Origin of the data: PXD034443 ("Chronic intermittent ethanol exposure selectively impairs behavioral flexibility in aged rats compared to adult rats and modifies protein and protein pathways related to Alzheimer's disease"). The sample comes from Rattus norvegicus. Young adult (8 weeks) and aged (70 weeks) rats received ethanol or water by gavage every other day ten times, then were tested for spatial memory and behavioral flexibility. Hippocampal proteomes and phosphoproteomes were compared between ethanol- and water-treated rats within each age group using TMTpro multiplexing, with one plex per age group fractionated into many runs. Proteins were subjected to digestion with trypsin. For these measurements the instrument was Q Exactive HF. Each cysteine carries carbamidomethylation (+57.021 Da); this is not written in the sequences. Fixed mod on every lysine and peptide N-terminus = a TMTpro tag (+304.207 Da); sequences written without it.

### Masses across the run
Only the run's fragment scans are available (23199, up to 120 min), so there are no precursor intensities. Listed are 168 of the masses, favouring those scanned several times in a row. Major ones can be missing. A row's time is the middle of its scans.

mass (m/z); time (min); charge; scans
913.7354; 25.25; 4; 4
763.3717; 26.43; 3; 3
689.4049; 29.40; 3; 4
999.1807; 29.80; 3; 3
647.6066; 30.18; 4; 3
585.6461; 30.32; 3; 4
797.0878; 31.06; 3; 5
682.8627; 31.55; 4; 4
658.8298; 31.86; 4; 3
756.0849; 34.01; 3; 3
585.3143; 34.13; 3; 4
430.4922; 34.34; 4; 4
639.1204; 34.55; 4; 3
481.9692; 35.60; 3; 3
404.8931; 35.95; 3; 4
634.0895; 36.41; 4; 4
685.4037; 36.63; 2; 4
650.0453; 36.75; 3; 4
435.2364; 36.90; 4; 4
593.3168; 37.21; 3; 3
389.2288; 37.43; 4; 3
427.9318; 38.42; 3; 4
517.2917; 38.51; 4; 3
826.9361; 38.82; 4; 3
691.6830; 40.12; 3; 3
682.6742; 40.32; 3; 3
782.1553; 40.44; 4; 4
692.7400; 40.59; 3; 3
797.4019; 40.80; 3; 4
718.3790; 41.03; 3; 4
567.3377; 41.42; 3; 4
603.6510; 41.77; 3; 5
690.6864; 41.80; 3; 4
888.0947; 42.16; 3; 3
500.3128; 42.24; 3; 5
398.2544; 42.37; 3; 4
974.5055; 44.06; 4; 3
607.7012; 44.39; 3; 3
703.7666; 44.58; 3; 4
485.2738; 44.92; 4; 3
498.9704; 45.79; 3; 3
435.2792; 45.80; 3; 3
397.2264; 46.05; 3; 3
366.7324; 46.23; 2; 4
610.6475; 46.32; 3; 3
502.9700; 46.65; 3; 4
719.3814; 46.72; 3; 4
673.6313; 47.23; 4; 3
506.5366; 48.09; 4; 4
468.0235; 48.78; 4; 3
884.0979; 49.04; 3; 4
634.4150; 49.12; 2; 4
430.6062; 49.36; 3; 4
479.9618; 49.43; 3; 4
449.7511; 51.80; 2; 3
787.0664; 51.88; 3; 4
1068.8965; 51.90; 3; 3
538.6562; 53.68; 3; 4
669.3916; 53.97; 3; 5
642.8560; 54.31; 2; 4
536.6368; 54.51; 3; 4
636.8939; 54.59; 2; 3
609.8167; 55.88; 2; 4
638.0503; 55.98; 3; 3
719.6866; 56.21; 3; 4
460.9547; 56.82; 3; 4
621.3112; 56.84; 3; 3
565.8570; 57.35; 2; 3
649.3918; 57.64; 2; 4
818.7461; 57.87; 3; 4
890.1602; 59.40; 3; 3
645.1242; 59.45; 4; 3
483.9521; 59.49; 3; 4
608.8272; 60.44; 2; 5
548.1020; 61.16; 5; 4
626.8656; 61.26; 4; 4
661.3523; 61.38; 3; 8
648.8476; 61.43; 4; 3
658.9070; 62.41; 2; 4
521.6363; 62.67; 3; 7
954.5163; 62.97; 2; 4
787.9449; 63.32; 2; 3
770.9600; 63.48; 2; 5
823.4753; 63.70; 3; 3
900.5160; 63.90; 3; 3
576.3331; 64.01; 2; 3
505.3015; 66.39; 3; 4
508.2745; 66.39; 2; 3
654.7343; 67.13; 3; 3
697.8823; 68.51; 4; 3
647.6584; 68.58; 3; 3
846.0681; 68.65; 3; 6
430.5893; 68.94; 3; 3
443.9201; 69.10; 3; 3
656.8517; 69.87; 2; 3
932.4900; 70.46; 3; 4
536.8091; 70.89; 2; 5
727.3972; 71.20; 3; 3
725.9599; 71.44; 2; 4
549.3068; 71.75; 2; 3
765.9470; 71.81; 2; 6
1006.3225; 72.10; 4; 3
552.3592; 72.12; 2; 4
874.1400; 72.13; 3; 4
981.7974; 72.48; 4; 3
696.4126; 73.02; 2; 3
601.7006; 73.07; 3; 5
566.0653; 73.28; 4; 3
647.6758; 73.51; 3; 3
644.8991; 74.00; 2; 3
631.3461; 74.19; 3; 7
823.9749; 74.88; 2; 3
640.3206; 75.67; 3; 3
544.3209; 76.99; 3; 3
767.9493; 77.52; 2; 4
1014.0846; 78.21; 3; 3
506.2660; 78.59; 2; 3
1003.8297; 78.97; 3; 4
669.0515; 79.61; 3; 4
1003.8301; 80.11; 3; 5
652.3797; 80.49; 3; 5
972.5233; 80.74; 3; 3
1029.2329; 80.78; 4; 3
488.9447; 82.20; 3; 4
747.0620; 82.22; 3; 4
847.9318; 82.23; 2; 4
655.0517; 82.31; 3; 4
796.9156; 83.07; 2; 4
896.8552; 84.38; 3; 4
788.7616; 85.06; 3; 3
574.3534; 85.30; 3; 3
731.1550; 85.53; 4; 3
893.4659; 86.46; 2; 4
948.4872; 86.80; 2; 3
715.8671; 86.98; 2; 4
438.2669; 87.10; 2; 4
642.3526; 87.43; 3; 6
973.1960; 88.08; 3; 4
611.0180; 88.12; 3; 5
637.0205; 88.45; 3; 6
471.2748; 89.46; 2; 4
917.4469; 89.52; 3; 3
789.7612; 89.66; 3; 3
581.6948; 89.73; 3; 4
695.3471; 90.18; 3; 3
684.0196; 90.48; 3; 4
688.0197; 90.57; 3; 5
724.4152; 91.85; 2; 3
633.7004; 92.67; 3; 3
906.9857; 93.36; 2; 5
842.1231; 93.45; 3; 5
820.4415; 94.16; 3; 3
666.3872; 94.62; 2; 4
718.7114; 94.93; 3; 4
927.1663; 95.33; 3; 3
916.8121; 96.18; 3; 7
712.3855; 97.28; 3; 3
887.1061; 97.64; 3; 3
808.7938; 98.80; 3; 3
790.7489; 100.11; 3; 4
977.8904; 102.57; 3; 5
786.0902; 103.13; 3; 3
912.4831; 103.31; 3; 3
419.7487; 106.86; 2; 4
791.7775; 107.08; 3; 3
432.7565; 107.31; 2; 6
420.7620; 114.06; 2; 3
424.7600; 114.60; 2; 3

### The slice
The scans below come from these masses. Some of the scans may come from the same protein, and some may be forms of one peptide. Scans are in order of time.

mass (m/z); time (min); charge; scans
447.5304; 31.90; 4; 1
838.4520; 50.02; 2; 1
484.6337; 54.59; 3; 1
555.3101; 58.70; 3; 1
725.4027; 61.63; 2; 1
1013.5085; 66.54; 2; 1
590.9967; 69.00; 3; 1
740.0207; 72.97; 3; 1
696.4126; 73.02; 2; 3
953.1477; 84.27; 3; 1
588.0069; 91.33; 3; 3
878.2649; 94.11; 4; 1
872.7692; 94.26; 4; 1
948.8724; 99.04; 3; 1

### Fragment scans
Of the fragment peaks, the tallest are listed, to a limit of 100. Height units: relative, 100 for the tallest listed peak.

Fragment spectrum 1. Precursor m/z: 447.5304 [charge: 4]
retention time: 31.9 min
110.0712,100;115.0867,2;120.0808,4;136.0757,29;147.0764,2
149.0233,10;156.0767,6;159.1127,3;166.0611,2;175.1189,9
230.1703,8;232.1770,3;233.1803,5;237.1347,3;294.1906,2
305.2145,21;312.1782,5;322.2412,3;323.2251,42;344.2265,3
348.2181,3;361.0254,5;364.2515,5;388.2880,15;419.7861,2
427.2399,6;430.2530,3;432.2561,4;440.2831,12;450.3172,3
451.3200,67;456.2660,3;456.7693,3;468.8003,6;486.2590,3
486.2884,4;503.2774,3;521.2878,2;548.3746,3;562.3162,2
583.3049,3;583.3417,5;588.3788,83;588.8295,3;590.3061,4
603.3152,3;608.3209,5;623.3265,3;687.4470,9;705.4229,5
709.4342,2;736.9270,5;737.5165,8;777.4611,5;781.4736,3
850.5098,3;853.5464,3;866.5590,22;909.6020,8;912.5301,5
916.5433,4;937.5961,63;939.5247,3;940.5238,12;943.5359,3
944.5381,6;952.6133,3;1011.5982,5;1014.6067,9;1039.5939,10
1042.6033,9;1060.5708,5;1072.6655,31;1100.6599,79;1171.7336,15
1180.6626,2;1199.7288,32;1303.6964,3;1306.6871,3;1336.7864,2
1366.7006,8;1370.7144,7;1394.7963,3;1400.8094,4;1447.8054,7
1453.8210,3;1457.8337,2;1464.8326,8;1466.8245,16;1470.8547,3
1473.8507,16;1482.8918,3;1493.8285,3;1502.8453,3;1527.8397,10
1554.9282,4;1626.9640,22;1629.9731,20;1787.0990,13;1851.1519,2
Peptide call: KEAYVHK (near certain, 99%)
Protein: Protein mago nashi homolog (Magoh, Q27W02)
What each peak is: {"451.32": "y_1", "588.38": "y_2", "687.45": "y_3", "344.23": "y_3²⁺", "850.51": "y_4", "737.52": "b_1", "866.56": "b_2", "937.60": "b_3", "1100.66": "b_4", "1199.73": "b_5", "1336.79": "b_6", "909.60": "a_3", "1072.67": "a_4", "1171.73": "a_5", "1787.10": "parent", "237.13": "int. VH", "110.07": "H immonium", "136.08": "Y immonium", "305.21": "whole tag"}

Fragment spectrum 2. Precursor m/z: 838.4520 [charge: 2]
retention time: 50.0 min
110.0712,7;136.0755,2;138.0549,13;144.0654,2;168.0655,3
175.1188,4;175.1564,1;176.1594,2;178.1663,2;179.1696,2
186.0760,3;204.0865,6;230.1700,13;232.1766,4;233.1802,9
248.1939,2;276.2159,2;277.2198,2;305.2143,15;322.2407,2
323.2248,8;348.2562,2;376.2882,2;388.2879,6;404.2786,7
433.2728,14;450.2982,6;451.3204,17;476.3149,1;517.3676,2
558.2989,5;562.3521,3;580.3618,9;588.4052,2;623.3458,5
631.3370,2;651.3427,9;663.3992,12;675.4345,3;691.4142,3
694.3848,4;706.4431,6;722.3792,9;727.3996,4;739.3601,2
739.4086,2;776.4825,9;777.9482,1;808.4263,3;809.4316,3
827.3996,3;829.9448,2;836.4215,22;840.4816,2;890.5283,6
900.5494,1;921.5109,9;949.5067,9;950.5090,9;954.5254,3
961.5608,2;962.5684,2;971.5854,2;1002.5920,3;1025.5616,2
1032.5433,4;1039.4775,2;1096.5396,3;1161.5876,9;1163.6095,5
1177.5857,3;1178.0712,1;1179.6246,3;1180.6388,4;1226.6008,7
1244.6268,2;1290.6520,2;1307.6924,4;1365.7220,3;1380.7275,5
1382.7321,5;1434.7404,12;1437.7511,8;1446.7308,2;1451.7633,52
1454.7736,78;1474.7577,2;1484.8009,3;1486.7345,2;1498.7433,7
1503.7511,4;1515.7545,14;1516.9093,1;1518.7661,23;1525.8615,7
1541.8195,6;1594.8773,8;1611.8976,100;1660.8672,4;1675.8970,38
Peptide call: QW[+31.9898]ANLM[+15.9949]EK (very likely, 90%)
Protein: Apolipoprotein E (Apoe, P02650)
What each peak is: {"451.32": "y_1", "580.36": "y_2", "727.40": "y_3", "840.48": "y_4", "954.53": "y_5", "1025.56": "y_6", "433.27": "b_1", "651.34": "b_2", "722.38": "b_3", "836.42": "b_4", "949.51": "b_5", "1096.54": "b_6", "562.35": "y_2-H2O", "663.40": "y_3-CH4SO", "776.48": "y_4-CH4SO", "890.53": "y_5-CH4SO", "961.56": "y_6-CH4SO", "1179.62": "y_7-CH4SO", "1226.60": "y_7-NH3", "1032.54": "b_6-CH4SO", "1161.59": "b_7-CH4SO", "623.35": "a_2", "694.38": "a_3", "808.43": "a_4", "921.51": "a_5", "829.94": "parent-NH3²⁺", "1675.90": "parent", "305.21": "whole tag", "809.43": "a_4 isotope", "950.51": "b_5 isotope", "962.57": "y_6-CH4SO isotope"}

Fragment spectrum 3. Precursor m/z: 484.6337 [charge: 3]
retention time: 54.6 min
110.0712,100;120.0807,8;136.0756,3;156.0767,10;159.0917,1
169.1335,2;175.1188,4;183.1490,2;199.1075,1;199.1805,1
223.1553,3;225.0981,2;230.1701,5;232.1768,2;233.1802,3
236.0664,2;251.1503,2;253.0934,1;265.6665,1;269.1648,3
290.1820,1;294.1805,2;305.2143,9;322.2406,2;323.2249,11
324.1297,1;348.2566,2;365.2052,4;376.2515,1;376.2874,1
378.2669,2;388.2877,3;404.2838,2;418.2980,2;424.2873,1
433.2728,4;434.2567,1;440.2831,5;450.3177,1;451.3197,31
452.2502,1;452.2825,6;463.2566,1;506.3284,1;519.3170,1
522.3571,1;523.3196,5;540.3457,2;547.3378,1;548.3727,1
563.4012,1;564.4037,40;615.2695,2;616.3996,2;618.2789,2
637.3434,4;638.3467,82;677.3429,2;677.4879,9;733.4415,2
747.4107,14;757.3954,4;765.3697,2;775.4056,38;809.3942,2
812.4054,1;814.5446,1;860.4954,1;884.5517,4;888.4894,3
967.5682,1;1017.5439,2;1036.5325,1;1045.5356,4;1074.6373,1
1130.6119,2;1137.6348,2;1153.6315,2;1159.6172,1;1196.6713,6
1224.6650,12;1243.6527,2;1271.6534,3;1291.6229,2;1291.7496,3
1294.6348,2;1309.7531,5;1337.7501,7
Peptide call: FADHILK (near certain, 99%)
Protein: Ferrochelatase (Fech, A0A8I6GEM4)
What each peak is: {"451.32": "y_1", "564.40": "y_2", "677.49": "y_3", "814.54": "y_4", "452.28": "b_1", "523.32": "b_2", "638.35": "b_3", "775.41": "b_4", "888.49": "b_5", "757.40": "b_4-H2O", "424.29": "a_1", "747.41": "a_4", "860.50": "a_5", "223.16": "int. HI-CO", "225.10": "int. DH-CO", "251.15": "int. HI", "253.09": "int. DH", "324.13": "int. ADH", "110.07": "H immonium", "120.08": "F immonium", "305.21": "whole tag"}

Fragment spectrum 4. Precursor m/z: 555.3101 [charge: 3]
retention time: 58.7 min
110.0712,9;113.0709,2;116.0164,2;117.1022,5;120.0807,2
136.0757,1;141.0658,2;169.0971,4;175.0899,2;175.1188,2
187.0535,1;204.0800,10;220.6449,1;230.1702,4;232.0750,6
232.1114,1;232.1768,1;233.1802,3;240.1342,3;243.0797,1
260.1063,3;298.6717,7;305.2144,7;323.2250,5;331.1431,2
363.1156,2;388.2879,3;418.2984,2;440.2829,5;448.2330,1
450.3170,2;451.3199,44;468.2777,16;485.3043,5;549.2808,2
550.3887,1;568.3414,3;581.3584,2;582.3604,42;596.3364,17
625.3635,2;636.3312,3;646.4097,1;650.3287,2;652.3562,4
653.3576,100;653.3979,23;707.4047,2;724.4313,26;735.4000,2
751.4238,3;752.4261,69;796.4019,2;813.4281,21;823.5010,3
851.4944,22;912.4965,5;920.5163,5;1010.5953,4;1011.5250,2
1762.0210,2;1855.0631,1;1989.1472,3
Peptide call: YQGVVCAMK (near certain, 99%)
Protein: Cold shock domain-containing protein E1 (Csde1, P18395)
What each peak is: {"451.32": "y_1", "582.36": "y_2", "653.40": "y_3", "813.43": "y_4", "912.50": "y_5", "468.28": "b_1", "596.34": "b_2", "653.36": "b_3", "752.43": "b_4", "851.49": "b_5", "1011.53": "b_6", "796.40": "y_4-NH3", "636.33": "b_3-NH3", "735.40": "b_4-NH3", "440.28": "a_1", "568.34": "a_2", "625.36": "a_3", "724.43": "a_4", "823.50": "a_5", "204.08": "int. CA-CO", "232.08": "int. CA", "232.11": "int. VC-CO", "260.11": "int. VC", "331.14": "int. VCA", "363.12": "int. CAM", "136.08": "Y immonium", "305.21": "whole tag"}

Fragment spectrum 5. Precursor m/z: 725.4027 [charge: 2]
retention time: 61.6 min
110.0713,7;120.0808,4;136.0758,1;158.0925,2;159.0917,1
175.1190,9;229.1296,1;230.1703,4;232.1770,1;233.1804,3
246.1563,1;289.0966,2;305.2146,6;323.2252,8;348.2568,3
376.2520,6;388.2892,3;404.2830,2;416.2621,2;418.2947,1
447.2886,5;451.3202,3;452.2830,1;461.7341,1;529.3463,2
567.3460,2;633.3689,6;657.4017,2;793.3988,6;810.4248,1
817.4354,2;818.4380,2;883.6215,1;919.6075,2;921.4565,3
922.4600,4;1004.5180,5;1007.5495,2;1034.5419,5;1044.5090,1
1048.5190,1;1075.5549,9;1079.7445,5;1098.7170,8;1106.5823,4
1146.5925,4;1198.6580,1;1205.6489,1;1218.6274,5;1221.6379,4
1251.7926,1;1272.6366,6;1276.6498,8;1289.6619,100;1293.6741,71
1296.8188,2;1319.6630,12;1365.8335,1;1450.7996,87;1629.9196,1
Peptide call: AAWCQLAVAR (very likely, 90%)
Protein: 40-kDa huntingtin-associated protein (F8a1, M0RDU0)
What each peak is: {"175.12": "y_1", "246.16": "y_2", "416.26": "y_4", "529.35": "y_5", "657.40": "y_6", "817.44": "y_7", "376.25": "b_1", "447.29": "b_2", "633.37": "b_3", "793.40": "b_4", "921.46": "b_5", "1034.54": "b_6", "158.09": "y_1-NH3", "229.13": "y_2-NH3", "348.26": "a_1", "159.09": "W immonium", "305.21": "whole tag"}

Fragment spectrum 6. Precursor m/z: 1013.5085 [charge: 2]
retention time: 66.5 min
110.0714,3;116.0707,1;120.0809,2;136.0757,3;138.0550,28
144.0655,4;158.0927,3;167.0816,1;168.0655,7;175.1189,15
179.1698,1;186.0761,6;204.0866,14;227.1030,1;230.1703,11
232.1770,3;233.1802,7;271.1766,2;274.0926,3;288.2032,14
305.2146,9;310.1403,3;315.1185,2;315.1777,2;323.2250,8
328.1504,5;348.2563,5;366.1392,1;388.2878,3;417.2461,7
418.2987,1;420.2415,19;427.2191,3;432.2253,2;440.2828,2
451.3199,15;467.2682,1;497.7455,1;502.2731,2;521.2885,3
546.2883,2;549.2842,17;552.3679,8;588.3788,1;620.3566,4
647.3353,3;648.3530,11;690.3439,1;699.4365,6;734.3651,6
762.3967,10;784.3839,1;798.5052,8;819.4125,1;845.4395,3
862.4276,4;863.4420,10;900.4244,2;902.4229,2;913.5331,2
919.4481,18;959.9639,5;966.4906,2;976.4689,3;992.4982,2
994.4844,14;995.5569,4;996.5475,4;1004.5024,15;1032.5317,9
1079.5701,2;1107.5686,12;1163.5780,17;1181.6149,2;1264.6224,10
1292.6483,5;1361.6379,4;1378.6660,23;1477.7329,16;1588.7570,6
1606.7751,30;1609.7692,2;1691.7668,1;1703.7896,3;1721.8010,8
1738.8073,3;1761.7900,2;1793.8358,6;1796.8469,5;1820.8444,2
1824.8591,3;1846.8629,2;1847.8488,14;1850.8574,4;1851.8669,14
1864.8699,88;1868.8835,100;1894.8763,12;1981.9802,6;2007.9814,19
Peptide call: N[+0.9840]EVNTMLGQSTEELR (near certain, 99%)
Protein: Apolipoprotein E (Apoe, P02650)
What each peak is: {"175.12": "y_1", "288.20": "y_2", "417.25": "y_3", "546.29": "y_4", "647.34": "y_5", "734.37": "y_6", "862.43": "y_7", "919.45": "y_8", "1032.53": "y_9", "1163.58": "y_10", "1264.62": "y_11", "1378.67": "y_12", "1477.73": "y_13", "1606.78": "y_14", "420.24": "b_1", "549.28": "b_2", "648.35": "b_3", "762.40": "b_4", "863.44": "b_5", "994.48": "b_6", "1107.57": "b_7", "1292.65": "b_9", "1609.77": "b_12", "1738.81": "b_13", "158.09": "y_1-NH3", "271.18": "y_2-NH3", "902.42": "y_8-NH3", "1361.64": "y_12-NH3", "1588.76": "y_14-H2O", "845.44": "b_5-H2O", "976.47": "b_6-H2O", "1721.80": "b_13-NH3", "521.29": "a_2", "620.36": "a_3", "966.49": "a_6", "1079.57": "a_7", "1004.50": "parent-H2O²⁺", "305.21": "whole tag"}

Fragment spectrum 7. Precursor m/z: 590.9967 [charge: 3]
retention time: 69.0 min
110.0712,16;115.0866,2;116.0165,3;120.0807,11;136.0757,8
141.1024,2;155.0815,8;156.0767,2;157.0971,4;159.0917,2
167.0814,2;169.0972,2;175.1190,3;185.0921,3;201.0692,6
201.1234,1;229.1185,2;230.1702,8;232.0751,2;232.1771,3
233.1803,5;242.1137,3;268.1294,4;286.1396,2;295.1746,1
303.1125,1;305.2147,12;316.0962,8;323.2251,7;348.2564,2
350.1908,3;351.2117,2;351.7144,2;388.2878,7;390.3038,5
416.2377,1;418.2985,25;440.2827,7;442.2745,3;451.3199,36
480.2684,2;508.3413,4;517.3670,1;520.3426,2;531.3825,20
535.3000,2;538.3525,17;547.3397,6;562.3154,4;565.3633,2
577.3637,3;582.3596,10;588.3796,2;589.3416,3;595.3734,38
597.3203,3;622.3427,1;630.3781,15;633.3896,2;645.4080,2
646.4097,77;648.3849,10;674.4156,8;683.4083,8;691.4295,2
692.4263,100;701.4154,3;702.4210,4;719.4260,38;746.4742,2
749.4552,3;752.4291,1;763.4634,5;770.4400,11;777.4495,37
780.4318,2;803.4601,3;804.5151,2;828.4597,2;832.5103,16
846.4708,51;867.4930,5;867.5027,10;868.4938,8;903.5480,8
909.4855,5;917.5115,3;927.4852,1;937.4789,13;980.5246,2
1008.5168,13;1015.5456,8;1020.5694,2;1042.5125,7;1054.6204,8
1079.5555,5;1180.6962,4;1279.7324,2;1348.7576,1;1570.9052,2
Peptide call: ILDMCAAPGSK (near certain, 99%)
Protein: tRNA (cytosine(34)-C(5))-methyltransferase (Nsun2, D4A3S8)
What each peak is: {"451.32": "y_1", "538.35": "y_2", "595.37": "y_3", "692.43": "y_4", "763.46": "y_5", "418.30": "b_1", "531.38": "b_2", "646.41": "b_3", "777.45": "b_4", "937.48": "b_5", "1008.52": "b_6", "1079.56": "b_7", "520.34": "y_2-H2O", "577.36": "y_3-H2O", "674.42": "y_4-H2O", "390.30": "a_1", "749.46": "a_4", "909.49": "a_5", "980.52": "a_6", "141.10": "int. AP-CO", "155.08": "int. PG", "169.10": "int. AP", "201.12": "int. LD-CO", "229.12": "int. LD", "232.08": "int. CA", "242.11": "int. PGS", "303.11": "int. CAA", "305.21": "whole tag"}
Likely also present: EITALAPSTMK (3+), giving b_2 547.34, y_2 582.36, b_3 648.38, y_3 683.41, b_4 719.43, y_4 770.44, b_5 832.51, y_5 867.49, b_6 903.55

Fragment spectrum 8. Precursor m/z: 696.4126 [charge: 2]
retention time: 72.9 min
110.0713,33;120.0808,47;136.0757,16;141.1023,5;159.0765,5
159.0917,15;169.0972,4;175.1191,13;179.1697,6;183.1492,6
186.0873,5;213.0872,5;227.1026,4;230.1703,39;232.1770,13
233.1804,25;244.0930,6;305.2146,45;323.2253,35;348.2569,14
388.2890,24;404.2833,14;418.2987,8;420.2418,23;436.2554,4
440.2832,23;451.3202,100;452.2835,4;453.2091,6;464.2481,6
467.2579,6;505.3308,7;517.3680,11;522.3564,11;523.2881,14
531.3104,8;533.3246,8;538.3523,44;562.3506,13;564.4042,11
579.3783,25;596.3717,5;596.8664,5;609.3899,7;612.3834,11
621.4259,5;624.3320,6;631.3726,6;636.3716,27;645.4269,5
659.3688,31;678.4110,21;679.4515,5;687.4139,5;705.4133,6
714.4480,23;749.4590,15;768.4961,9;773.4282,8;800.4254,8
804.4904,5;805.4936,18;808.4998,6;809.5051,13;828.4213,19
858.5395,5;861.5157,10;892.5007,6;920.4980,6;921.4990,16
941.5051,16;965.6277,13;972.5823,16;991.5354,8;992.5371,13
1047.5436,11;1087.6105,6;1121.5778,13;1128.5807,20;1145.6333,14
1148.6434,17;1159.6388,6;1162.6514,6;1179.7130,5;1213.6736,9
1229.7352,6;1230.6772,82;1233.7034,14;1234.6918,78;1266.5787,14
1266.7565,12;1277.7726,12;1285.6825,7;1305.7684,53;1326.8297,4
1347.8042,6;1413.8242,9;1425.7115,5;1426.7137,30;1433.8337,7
Peptide call: DGFGFIK (likely, 80%) or another sequence or form (long shot, 20%)
Protein: Cold shock domain-containing protein E1 (Csde1, P18395), if the peptide is right
What each peak is: {"451.32": "y_1", "564.40": "y_2", "768.50": "y_4", "972.58": "y_6", "420.24": "b_1", "624.33": "b_3", "828.42": "b_5", "941.51": "b_6", "800.43": "a_5", "687.41": "parent-H2O²⁺", "120.08": "F immonium", "305.21": "whole tag"}

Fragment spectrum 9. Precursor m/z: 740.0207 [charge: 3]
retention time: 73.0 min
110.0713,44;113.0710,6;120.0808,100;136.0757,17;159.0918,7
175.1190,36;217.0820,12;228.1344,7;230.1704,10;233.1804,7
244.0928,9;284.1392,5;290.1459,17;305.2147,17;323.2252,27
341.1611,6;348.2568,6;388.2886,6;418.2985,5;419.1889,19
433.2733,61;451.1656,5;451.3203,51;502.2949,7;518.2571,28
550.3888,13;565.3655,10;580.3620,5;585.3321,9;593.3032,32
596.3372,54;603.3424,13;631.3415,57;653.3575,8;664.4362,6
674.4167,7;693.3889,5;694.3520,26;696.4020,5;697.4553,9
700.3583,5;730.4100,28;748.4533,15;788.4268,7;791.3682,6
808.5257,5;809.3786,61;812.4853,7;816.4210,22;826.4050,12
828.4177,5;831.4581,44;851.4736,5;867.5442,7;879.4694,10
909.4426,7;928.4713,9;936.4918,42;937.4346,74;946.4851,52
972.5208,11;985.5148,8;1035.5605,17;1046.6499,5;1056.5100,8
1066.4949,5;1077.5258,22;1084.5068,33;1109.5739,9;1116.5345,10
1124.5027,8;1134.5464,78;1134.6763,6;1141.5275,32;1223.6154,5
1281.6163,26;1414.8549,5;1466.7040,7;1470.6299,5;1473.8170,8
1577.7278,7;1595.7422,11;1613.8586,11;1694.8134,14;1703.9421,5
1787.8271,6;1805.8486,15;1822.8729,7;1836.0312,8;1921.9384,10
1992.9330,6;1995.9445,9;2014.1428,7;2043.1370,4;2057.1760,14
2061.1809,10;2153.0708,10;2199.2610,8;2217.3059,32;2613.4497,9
Peptide call: QCTDQFGMDTVLVEDR (near certain, 99%)
Protein: FAM20 C-terminal domain-containing protein (Fam20b, A6ID16)
What each peak is: {"175.12": "y_1", "290.15": "y_2", "419.19": "y_3", "518.26": "y_4", "631.34": "y_5", "730.41": "y_6", "831.46": "y_7", "946.49": "y_8", "1077.53": "y_9", "1134.55": "y_10", "1281.62": "y_11", "433.27": "b_1", "593.30": "b_2", "694.35": "b_3", "809.38": "b_4", "937.43": "b_5", "1084.51": "b_6", "1141.53": "b_7", "928.47": "y_8-H2O", "1116.53": "y_10-H2O", "791.37": "b_4-H2O", "1066.49": "b_6-H2O", "1124.50": "b_7-NH3", "1470.63": "b_10-H2O", "909.44": "a_5", "1056.51": "a_6", "217.08": "int. TD", "244.09": "int. DQ", "451.17": "int. FGMD", "120.08": "F immonium", "305.21": "whole tag"}

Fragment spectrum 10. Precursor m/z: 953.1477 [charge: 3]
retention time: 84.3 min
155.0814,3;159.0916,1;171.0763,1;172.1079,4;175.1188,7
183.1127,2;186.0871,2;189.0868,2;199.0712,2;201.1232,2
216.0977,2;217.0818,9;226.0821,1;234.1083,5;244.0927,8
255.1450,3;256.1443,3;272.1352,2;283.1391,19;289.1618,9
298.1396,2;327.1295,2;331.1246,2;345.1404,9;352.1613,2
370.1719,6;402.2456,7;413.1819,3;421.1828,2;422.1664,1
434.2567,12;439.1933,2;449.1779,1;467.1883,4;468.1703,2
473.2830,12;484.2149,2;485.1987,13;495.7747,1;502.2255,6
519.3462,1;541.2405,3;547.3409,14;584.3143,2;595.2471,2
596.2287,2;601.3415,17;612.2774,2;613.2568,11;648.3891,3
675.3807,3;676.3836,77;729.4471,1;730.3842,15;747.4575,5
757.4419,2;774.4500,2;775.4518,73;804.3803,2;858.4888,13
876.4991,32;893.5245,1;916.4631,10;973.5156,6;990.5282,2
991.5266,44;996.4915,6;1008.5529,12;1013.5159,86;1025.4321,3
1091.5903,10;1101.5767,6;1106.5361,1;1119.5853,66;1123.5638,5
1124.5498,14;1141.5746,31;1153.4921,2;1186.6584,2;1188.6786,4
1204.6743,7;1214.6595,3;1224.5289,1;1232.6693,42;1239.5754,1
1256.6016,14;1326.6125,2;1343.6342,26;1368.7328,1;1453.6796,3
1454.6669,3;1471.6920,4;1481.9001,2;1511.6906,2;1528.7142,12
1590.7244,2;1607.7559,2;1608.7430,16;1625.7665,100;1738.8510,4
Peptide call: ELEVTDQLPGQSDQPWEQALNR (near certain, 99%)
Protein: Apolipoprotein E (Apoe, P02650)
What each peak is: {"175.12": "y_1", "289.16": "y_2", "402.25": "y_3", "473.28": "y_4", "601.34": "y_5", "730.38": "y_6", "916.46": "y_7", "1013.52": "y_8", "1141.57": "y_9", "1256.60": "y_10", "1343.63": "y_11", "1471.69": "y_12", "1528.71": "y_13", "1625.77": "y_14", "1738.85": "y_15", "434.26": "b_1", "547.34": "b_2", "676.38": "b_3", "775.45": "b_4", "876.50": "b_5", "991.53": "b_6", "1119.59": "b_7", "1232.67": "b_8", "272.14": "y_2-NH3", "584.31": "y_5-NH3", "996.49": "y_8-NH3", "1123.56": "y_9-H2O", "1124.55": "y_9-NH3", "1239.58": "y_10-NH3", "1326.61": "y_11-NH3", "1453.68": "y_12-H2O", "1454.67": "y_12-NH3", "1511.69": "y_13-NH3", "1607.76": "y_14-H2O", "1608.74": "y_14-NH3", "804.38": "y_14-H2O²⁺", "757.44": "b_4-H2O", "858.49": "b_5-H2O", "973.52": "b_6-H2O", "1101.58": "b_7-H2O", "1214.66": "b_8-H2O", "1368.73": "b_10-H2O", "519.35": "a_2", "648.39": "a_3", "747.46": "a_4", "1091.59": "a_7", "1204.67": "a_8", "155.08": "int. PG", "183.11": "int. VT-H2O", "186.09": "int. GQ", "189.09": "int. TD-CO", "199.07": "int. TD-H2O", "201.12": "int. VT", "216.10": "int. QS", "217.08": "int. TD", "244.09": "int. DQ", "283.14": "int. PGQ", "327.13": "int. TDQ-H2O", "331.12": "int. QSD", "345.14": "int. TDQ", "370.17": "int. PGQS", "413.18": "int. PWE", "485.20": "int. PGQSD", "541.24": "int. QPWE", "612.28": "int. PWEQA", "613.26": "int. PGQSDQ", "159.09": "W immonium"}

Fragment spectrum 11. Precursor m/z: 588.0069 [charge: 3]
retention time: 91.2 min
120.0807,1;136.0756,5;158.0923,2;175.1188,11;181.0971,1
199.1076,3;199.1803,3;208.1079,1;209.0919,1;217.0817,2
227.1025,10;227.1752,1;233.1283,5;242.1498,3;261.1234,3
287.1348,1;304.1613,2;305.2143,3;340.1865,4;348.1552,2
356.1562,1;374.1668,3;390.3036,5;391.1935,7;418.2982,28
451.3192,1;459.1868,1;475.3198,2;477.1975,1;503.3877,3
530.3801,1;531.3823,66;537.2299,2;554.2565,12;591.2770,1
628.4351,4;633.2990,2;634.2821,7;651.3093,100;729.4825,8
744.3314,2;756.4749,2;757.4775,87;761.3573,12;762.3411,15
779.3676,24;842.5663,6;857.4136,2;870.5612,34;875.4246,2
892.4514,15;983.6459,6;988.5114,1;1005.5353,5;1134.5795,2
Peptide call: LLPELLQPYSER (near certain, 99%)
Protein: Bifunctional coenzyme A synthase (Coasy, Q5XIA5)
What each peak is: {"175.12": "y_1", "304.16": "y_2", "391.19": "y_3", "554.26": "y_4", "651.31": "y_5", "779.37": "y_6", "892.45": "y_7", "1005.54": "y_8", "1134.58": "y_9", "418.30": "b_1", "531.38": "b_2", "628.44": "b_3", "757.48": "b_4", "870.56": "b_5", "983.65": "b_6", "158.09": "y_1-NH3", "287.13": "y_2-NH3", "374.17": "y_3-NH3", "537.23": "y_4-NH3", "633.30": "y_5-H2O", "634.28": "y_5-NH3", "761.36": "y_6-H2O", "762.34": "y_6-NH3", "875.42": "y_7-NH3", "988.51": "y_8-NH3", "390.30": "a_1", "503.39": "a_2", "729.48": "a_4", "842.57": "a_5", "199.11": "int. PE-CO", "199.18": "int. LL-CO", "209.09": "int. PE-H2O", "217.08": "int. SE", "227.10": "int. PE", "227.18": "int. LL", "233.13": "int. PY-CO", "242.15": "int. LQ", "261.12": "int. PY", "340.19": "int. LPE", "348.16": "int. PYS", "477.20": "int. PYSE", "136.08": "Y immonium", "305.21": "whole tag"}

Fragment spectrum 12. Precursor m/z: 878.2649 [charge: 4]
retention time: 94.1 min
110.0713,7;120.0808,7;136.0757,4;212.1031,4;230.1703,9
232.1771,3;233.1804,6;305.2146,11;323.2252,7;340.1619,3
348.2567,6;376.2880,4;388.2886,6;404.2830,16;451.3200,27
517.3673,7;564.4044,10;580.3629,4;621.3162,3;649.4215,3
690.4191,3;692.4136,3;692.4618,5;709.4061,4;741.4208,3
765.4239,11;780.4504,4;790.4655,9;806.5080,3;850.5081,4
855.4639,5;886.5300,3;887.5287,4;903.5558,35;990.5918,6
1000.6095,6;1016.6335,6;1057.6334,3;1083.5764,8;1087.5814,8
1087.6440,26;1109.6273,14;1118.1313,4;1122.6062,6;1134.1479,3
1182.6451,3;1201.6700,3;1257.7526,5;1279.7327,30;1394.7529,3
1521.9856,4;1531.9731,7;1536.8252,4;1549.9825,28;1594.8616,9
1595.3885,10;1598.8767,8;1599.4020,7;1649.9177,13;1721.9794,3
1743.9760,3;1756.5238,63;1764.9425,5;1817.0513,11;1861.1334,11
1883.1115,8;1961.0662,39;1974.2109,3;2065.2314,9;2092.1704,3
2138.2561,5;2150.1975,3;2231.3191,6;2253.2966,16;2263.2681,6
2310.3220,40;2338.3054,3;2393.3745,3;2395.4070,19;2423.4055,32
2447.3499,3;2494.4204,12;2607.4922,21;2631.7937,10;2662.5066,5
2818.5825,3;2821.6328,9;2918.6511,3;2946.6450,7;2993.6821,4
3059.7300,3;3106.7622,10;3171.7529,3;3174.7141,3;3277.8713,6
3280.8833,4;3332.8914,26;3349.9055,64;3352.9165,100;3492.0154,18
Peptide call: VLGDTLLTKPVDIAADGLPSPNQLK + a sodium ion in place of a proton (+21.982 Da) (site open) (very likely, 90%)
Protein: 1-phosphatidylinositol 4,5-bisphosphate phosphodiesterase gamma-1 (Plcg1, P10686)
What each peak is: {"451.32": "y_1", "564.40": "y_2", "692.46": "y_3", "806.51": "y_4", "990.59": "y_6", "1087.64": "y_7", "1257.75": "y_9", "1394.75": "y_10", "1536.83": "y_12", "1649.92": "y_13", "1764.94": "y_14", "1961.07": "y_16", "2393.37": "y_17", "2494.42": "y_18", "2821.63": "y_21", "2993.68": "y_23", "3106.76": "y_24", "404.28": "b_1", "517.37": "b_2", "790.47": "b_5", "903.56": "b_6", "1016.63": "b_7", "1549.98": "b_9", "1861.13": "b_12", "1974.21": "b_13", "2253.30": "b_16", "2310.32": "b_17", "2423.41": "b_18", "2607.49": "b_20", "2818.58": "b_22", "2946.65": "b_23", "3059.73": "b_24", "886.53": "y_5-NH3", "2918.65": "y_22-H2O", "1531.97": "b_9-H2O", "376.29": "a_1", "1521.99": "a_9", "2395.41": "a_18", "212.10": "int. PN", "340.16": "int. PNQ", "305.21": "whole tag"}

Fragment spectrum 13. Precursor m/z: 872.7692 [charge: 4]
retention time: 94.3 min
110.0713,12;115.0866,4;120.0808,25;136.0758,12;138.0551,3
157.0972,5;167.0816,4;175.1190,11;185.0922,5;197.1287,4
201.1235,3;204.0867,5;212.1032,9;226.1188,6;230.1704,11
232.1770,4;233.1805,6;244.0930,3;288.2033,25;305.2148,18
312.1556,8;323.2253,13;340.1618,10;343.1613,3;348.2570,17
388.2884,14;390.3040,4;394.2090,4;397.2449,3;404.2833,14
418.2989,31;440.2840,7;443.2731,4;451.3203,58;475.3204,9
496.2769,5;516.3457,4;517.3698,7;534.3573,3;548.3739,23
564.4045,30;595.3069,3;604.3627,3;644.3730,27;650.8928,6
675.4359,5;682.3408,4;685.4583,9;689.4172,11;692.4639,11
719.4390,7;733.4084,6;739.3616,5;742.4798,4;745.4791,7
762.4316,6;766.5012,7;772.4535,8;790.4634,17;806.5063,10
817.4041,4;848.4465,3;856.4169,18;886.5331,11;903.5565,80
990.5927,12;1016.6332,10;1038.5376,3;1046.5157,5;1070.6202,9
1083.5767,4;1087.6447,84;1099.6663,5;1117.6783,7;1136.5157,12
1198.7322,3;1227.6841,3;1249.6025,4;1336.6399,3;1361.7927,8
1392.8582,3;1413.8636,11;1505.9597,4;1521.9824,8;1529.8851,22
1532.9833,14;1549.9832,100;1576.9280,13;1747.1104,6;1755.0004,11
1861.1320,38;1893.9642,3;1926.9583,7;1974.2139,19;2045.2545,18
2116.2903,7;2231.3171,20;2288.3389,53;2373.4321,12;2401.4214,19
Compared with scan 12, the neutral mass is about 21.98 Da lighter. The peaks in common include scan 12's b_12, b_13, y_1, y_2, y_3, y_4, y_6 and y_7. Moved by the same mass: that scan's b_16 to 2231.32, b_17 to 2288.34, b_18 to 2401.42.
Peptide call: VLGDTLLTKPVDIAADGLPSPNQLK (near certain, 99%)
Protein: 1-phosphatidylinositol 4,5-bisphosphate phosphodiesterase gamma-1 (Plcg1, P10686)
What each peak is: {"451.32": "y_1", "564.40": "y_2", "692.46": "y_3", "806.51": "y_4", "990.59": "y_6", "1087.64": "y_7", "404.28": "b_1", "517.37": "b_2", "689.42": "b_4", "790.46": "b_5", "903.56": "b_6", "1016.63": "b_7", "1117.68": "b_8", "1549.98": "b_9", "1861.13": "b_12", "1974.21": "b_13", "2045.25": "b_14", "2116.29": "b_15", "2231.32": "b_16", "2288.34": "b_17", "2401.42": "b_18", "675.44": "y_3-NH3", "886.53": "y_5-NH3", "1070.62": "y_7-NH3", "772.45": "b_5-H2O", "1099.67": "b_8-H2O", "1521.98": "a_9", "2373.43": "a_18", "157.10": "int. PS-CO", "167.08": "int. PS-H2O", "185.09": "int. PS", "197.13": "int. PV", "212.10": "int. PN", "244.09": "int. ADG", "312.16": "int. PVD", "340.16": "int. PNQ", "496.28": "int. PVDIA", "516.35": "int. TK-H2O", "534.36": "int. TK", "305.21": "whole tag"}

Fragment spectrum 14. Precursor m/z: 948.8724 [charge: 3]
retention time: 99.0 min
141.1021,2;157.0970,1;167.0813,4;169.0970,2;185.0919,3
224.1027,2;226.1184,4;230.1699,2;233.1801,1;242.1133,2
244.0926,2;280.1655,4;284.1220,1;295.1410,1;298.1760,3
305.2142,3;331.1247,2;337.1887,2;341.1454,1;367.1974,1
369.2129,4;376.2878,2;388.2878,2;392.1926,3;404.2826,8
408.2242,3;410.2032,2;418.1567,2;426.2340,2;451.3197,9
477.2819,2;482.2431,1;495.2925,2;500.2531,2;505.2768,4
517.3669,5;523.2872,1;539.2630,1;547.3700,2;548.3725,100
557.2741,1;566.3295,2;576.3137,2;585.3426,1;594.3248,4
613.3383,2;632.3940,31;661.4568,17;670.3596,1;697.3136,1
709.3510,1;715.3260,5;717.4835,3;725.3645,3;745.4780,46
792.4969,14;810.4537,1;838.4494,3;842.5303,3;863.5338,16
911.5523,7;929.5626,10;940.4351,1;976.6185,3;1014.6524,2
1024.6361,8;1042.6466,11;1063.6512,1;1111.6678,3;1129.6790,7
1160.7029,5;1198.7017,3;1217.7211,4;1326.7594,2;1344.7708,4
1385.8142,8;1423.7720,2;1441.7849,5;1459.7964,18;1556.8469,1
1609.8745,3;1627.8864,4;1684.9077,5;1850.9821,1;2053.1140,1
Peptide call: VLDLPSLSSQDPAGPSLAMLPK (near certain, 99%)
Protein: Inter alpha-trypsin inhibitor, heavy chain 4 (Itih4, F7EYF5)
What each peak is: {"451.32": "y_1", "548.37": "y_2", "661.46": "y_3", "792.50": "y_4", "863.53": "y_5", "976.62": "y_6", "1063.65": "y_7", "1160.70": "y_8", "1217.72": "y_9", "1385.81": "y_11", "404.28": "b_1", "517.37": "b_2", "632.39": "b_3", "745.48": "b_4", "842.53": "b_5", "929.56": "b_6", "1042.65": "b_7", "1129.68": "b_8", "1344.77": "b_10", "1459.80": "b_11", "1556.85": "b_12", "1627.89": "b_13", "1684.91": "b_14", "2053.11": "b_18", "911.55": "b_6-H2O", "1024.64": "b_7-H2O", "1111.67": "b_8-H2O", "1198.70": "b_9-H2O", "1326.76": "b_10-H2O", "1441.78": "b_11-H2O", "1609.87": "b_13-H2O", "1850.98": "b_16-H2O", "376.29": "a_1", "717.48": "a_4", "1014.65": "a_7", "141.10": "int. PA-CO", "157.10": "int. PS-CO", "167.08": "int. PS-H2O", "169.10": "int. PA", "185.09": "int. PS", "224.10": "int. GPS-H2O", "226.12": "int. PAG", "242.11": "int. GPS", "244.09": "int. QD", "280.17": "int. LPS-H2O", "284.12": "int. DPA", "298.18": "int. LPS", "331.12": "int. SQD", "341.15": "int. QDP", "369.21": "int. PSLA", "410.20": "int. PAGPS", "418.16": "int. SSQD", "500.25": "int. PSLAM", "523.29": "int. PAGPSL", "613.34": "int. PSLAML", "305.21": "whole tag"}

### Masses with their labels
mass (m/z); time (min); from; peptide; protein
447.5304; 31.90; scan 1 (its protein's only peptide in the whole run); KEAYVHK; Magoh (rests on one peptide)
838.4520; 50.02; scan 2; QW[+31.9898]ANLM[+15.9949]EK; Apoe
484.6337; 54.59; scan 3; FADHILK; Fech
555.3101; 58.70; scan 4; YQGVVCAMK; Csde1
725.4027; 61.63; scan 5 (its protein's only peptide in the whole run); AAWCQLAVAR; F8a1 (rests on one peptide)
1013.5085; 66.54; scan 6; N[+0.9840]EVNTMLGQSTEELR; Apoe
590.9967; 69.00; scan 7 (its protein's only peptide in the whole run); ILDMCAAPGSK; Nsun2 (rests on one peptide)
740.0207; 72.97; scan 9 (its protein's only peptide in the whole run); QCTDQFGMDTVLVEDR; Fam20b (rests on one peptide)
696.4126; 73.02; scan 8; DGFGFIK (uncertain); Csde1, if the peptide is right
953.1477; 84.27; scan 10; ELEVTDQLPGQSDQPWEQALNR; Apoe
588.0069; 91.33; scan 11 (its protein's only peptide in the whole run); LLPELLQPYSER; Coasy (rests on one peptide)
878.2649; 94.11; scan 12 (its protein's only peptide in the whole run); VLGDTLLTKPVDIAADGLPSPNQLK plus a sodium ion in place of a proton (+21.982 Da), site not determined; Plcg1 (rests on one peptide)
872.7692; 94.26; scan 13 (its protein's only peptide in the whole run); VLGDTLLTKPVDIAADGLPSPNQLK; Plcg1 (rests on one peptide)
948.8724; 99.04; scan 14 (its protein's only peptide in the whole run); VLDLPSLSSQDPAGPSLAMLPK; Itih4 (rests on one peptide)

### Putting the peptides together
- Scans 2, 6 and 10: 3 peptides of Apolipoprotein E (Apoe, P02650). These scans cover residues 21-42, 130-144 and 285-292 of its 312 residues.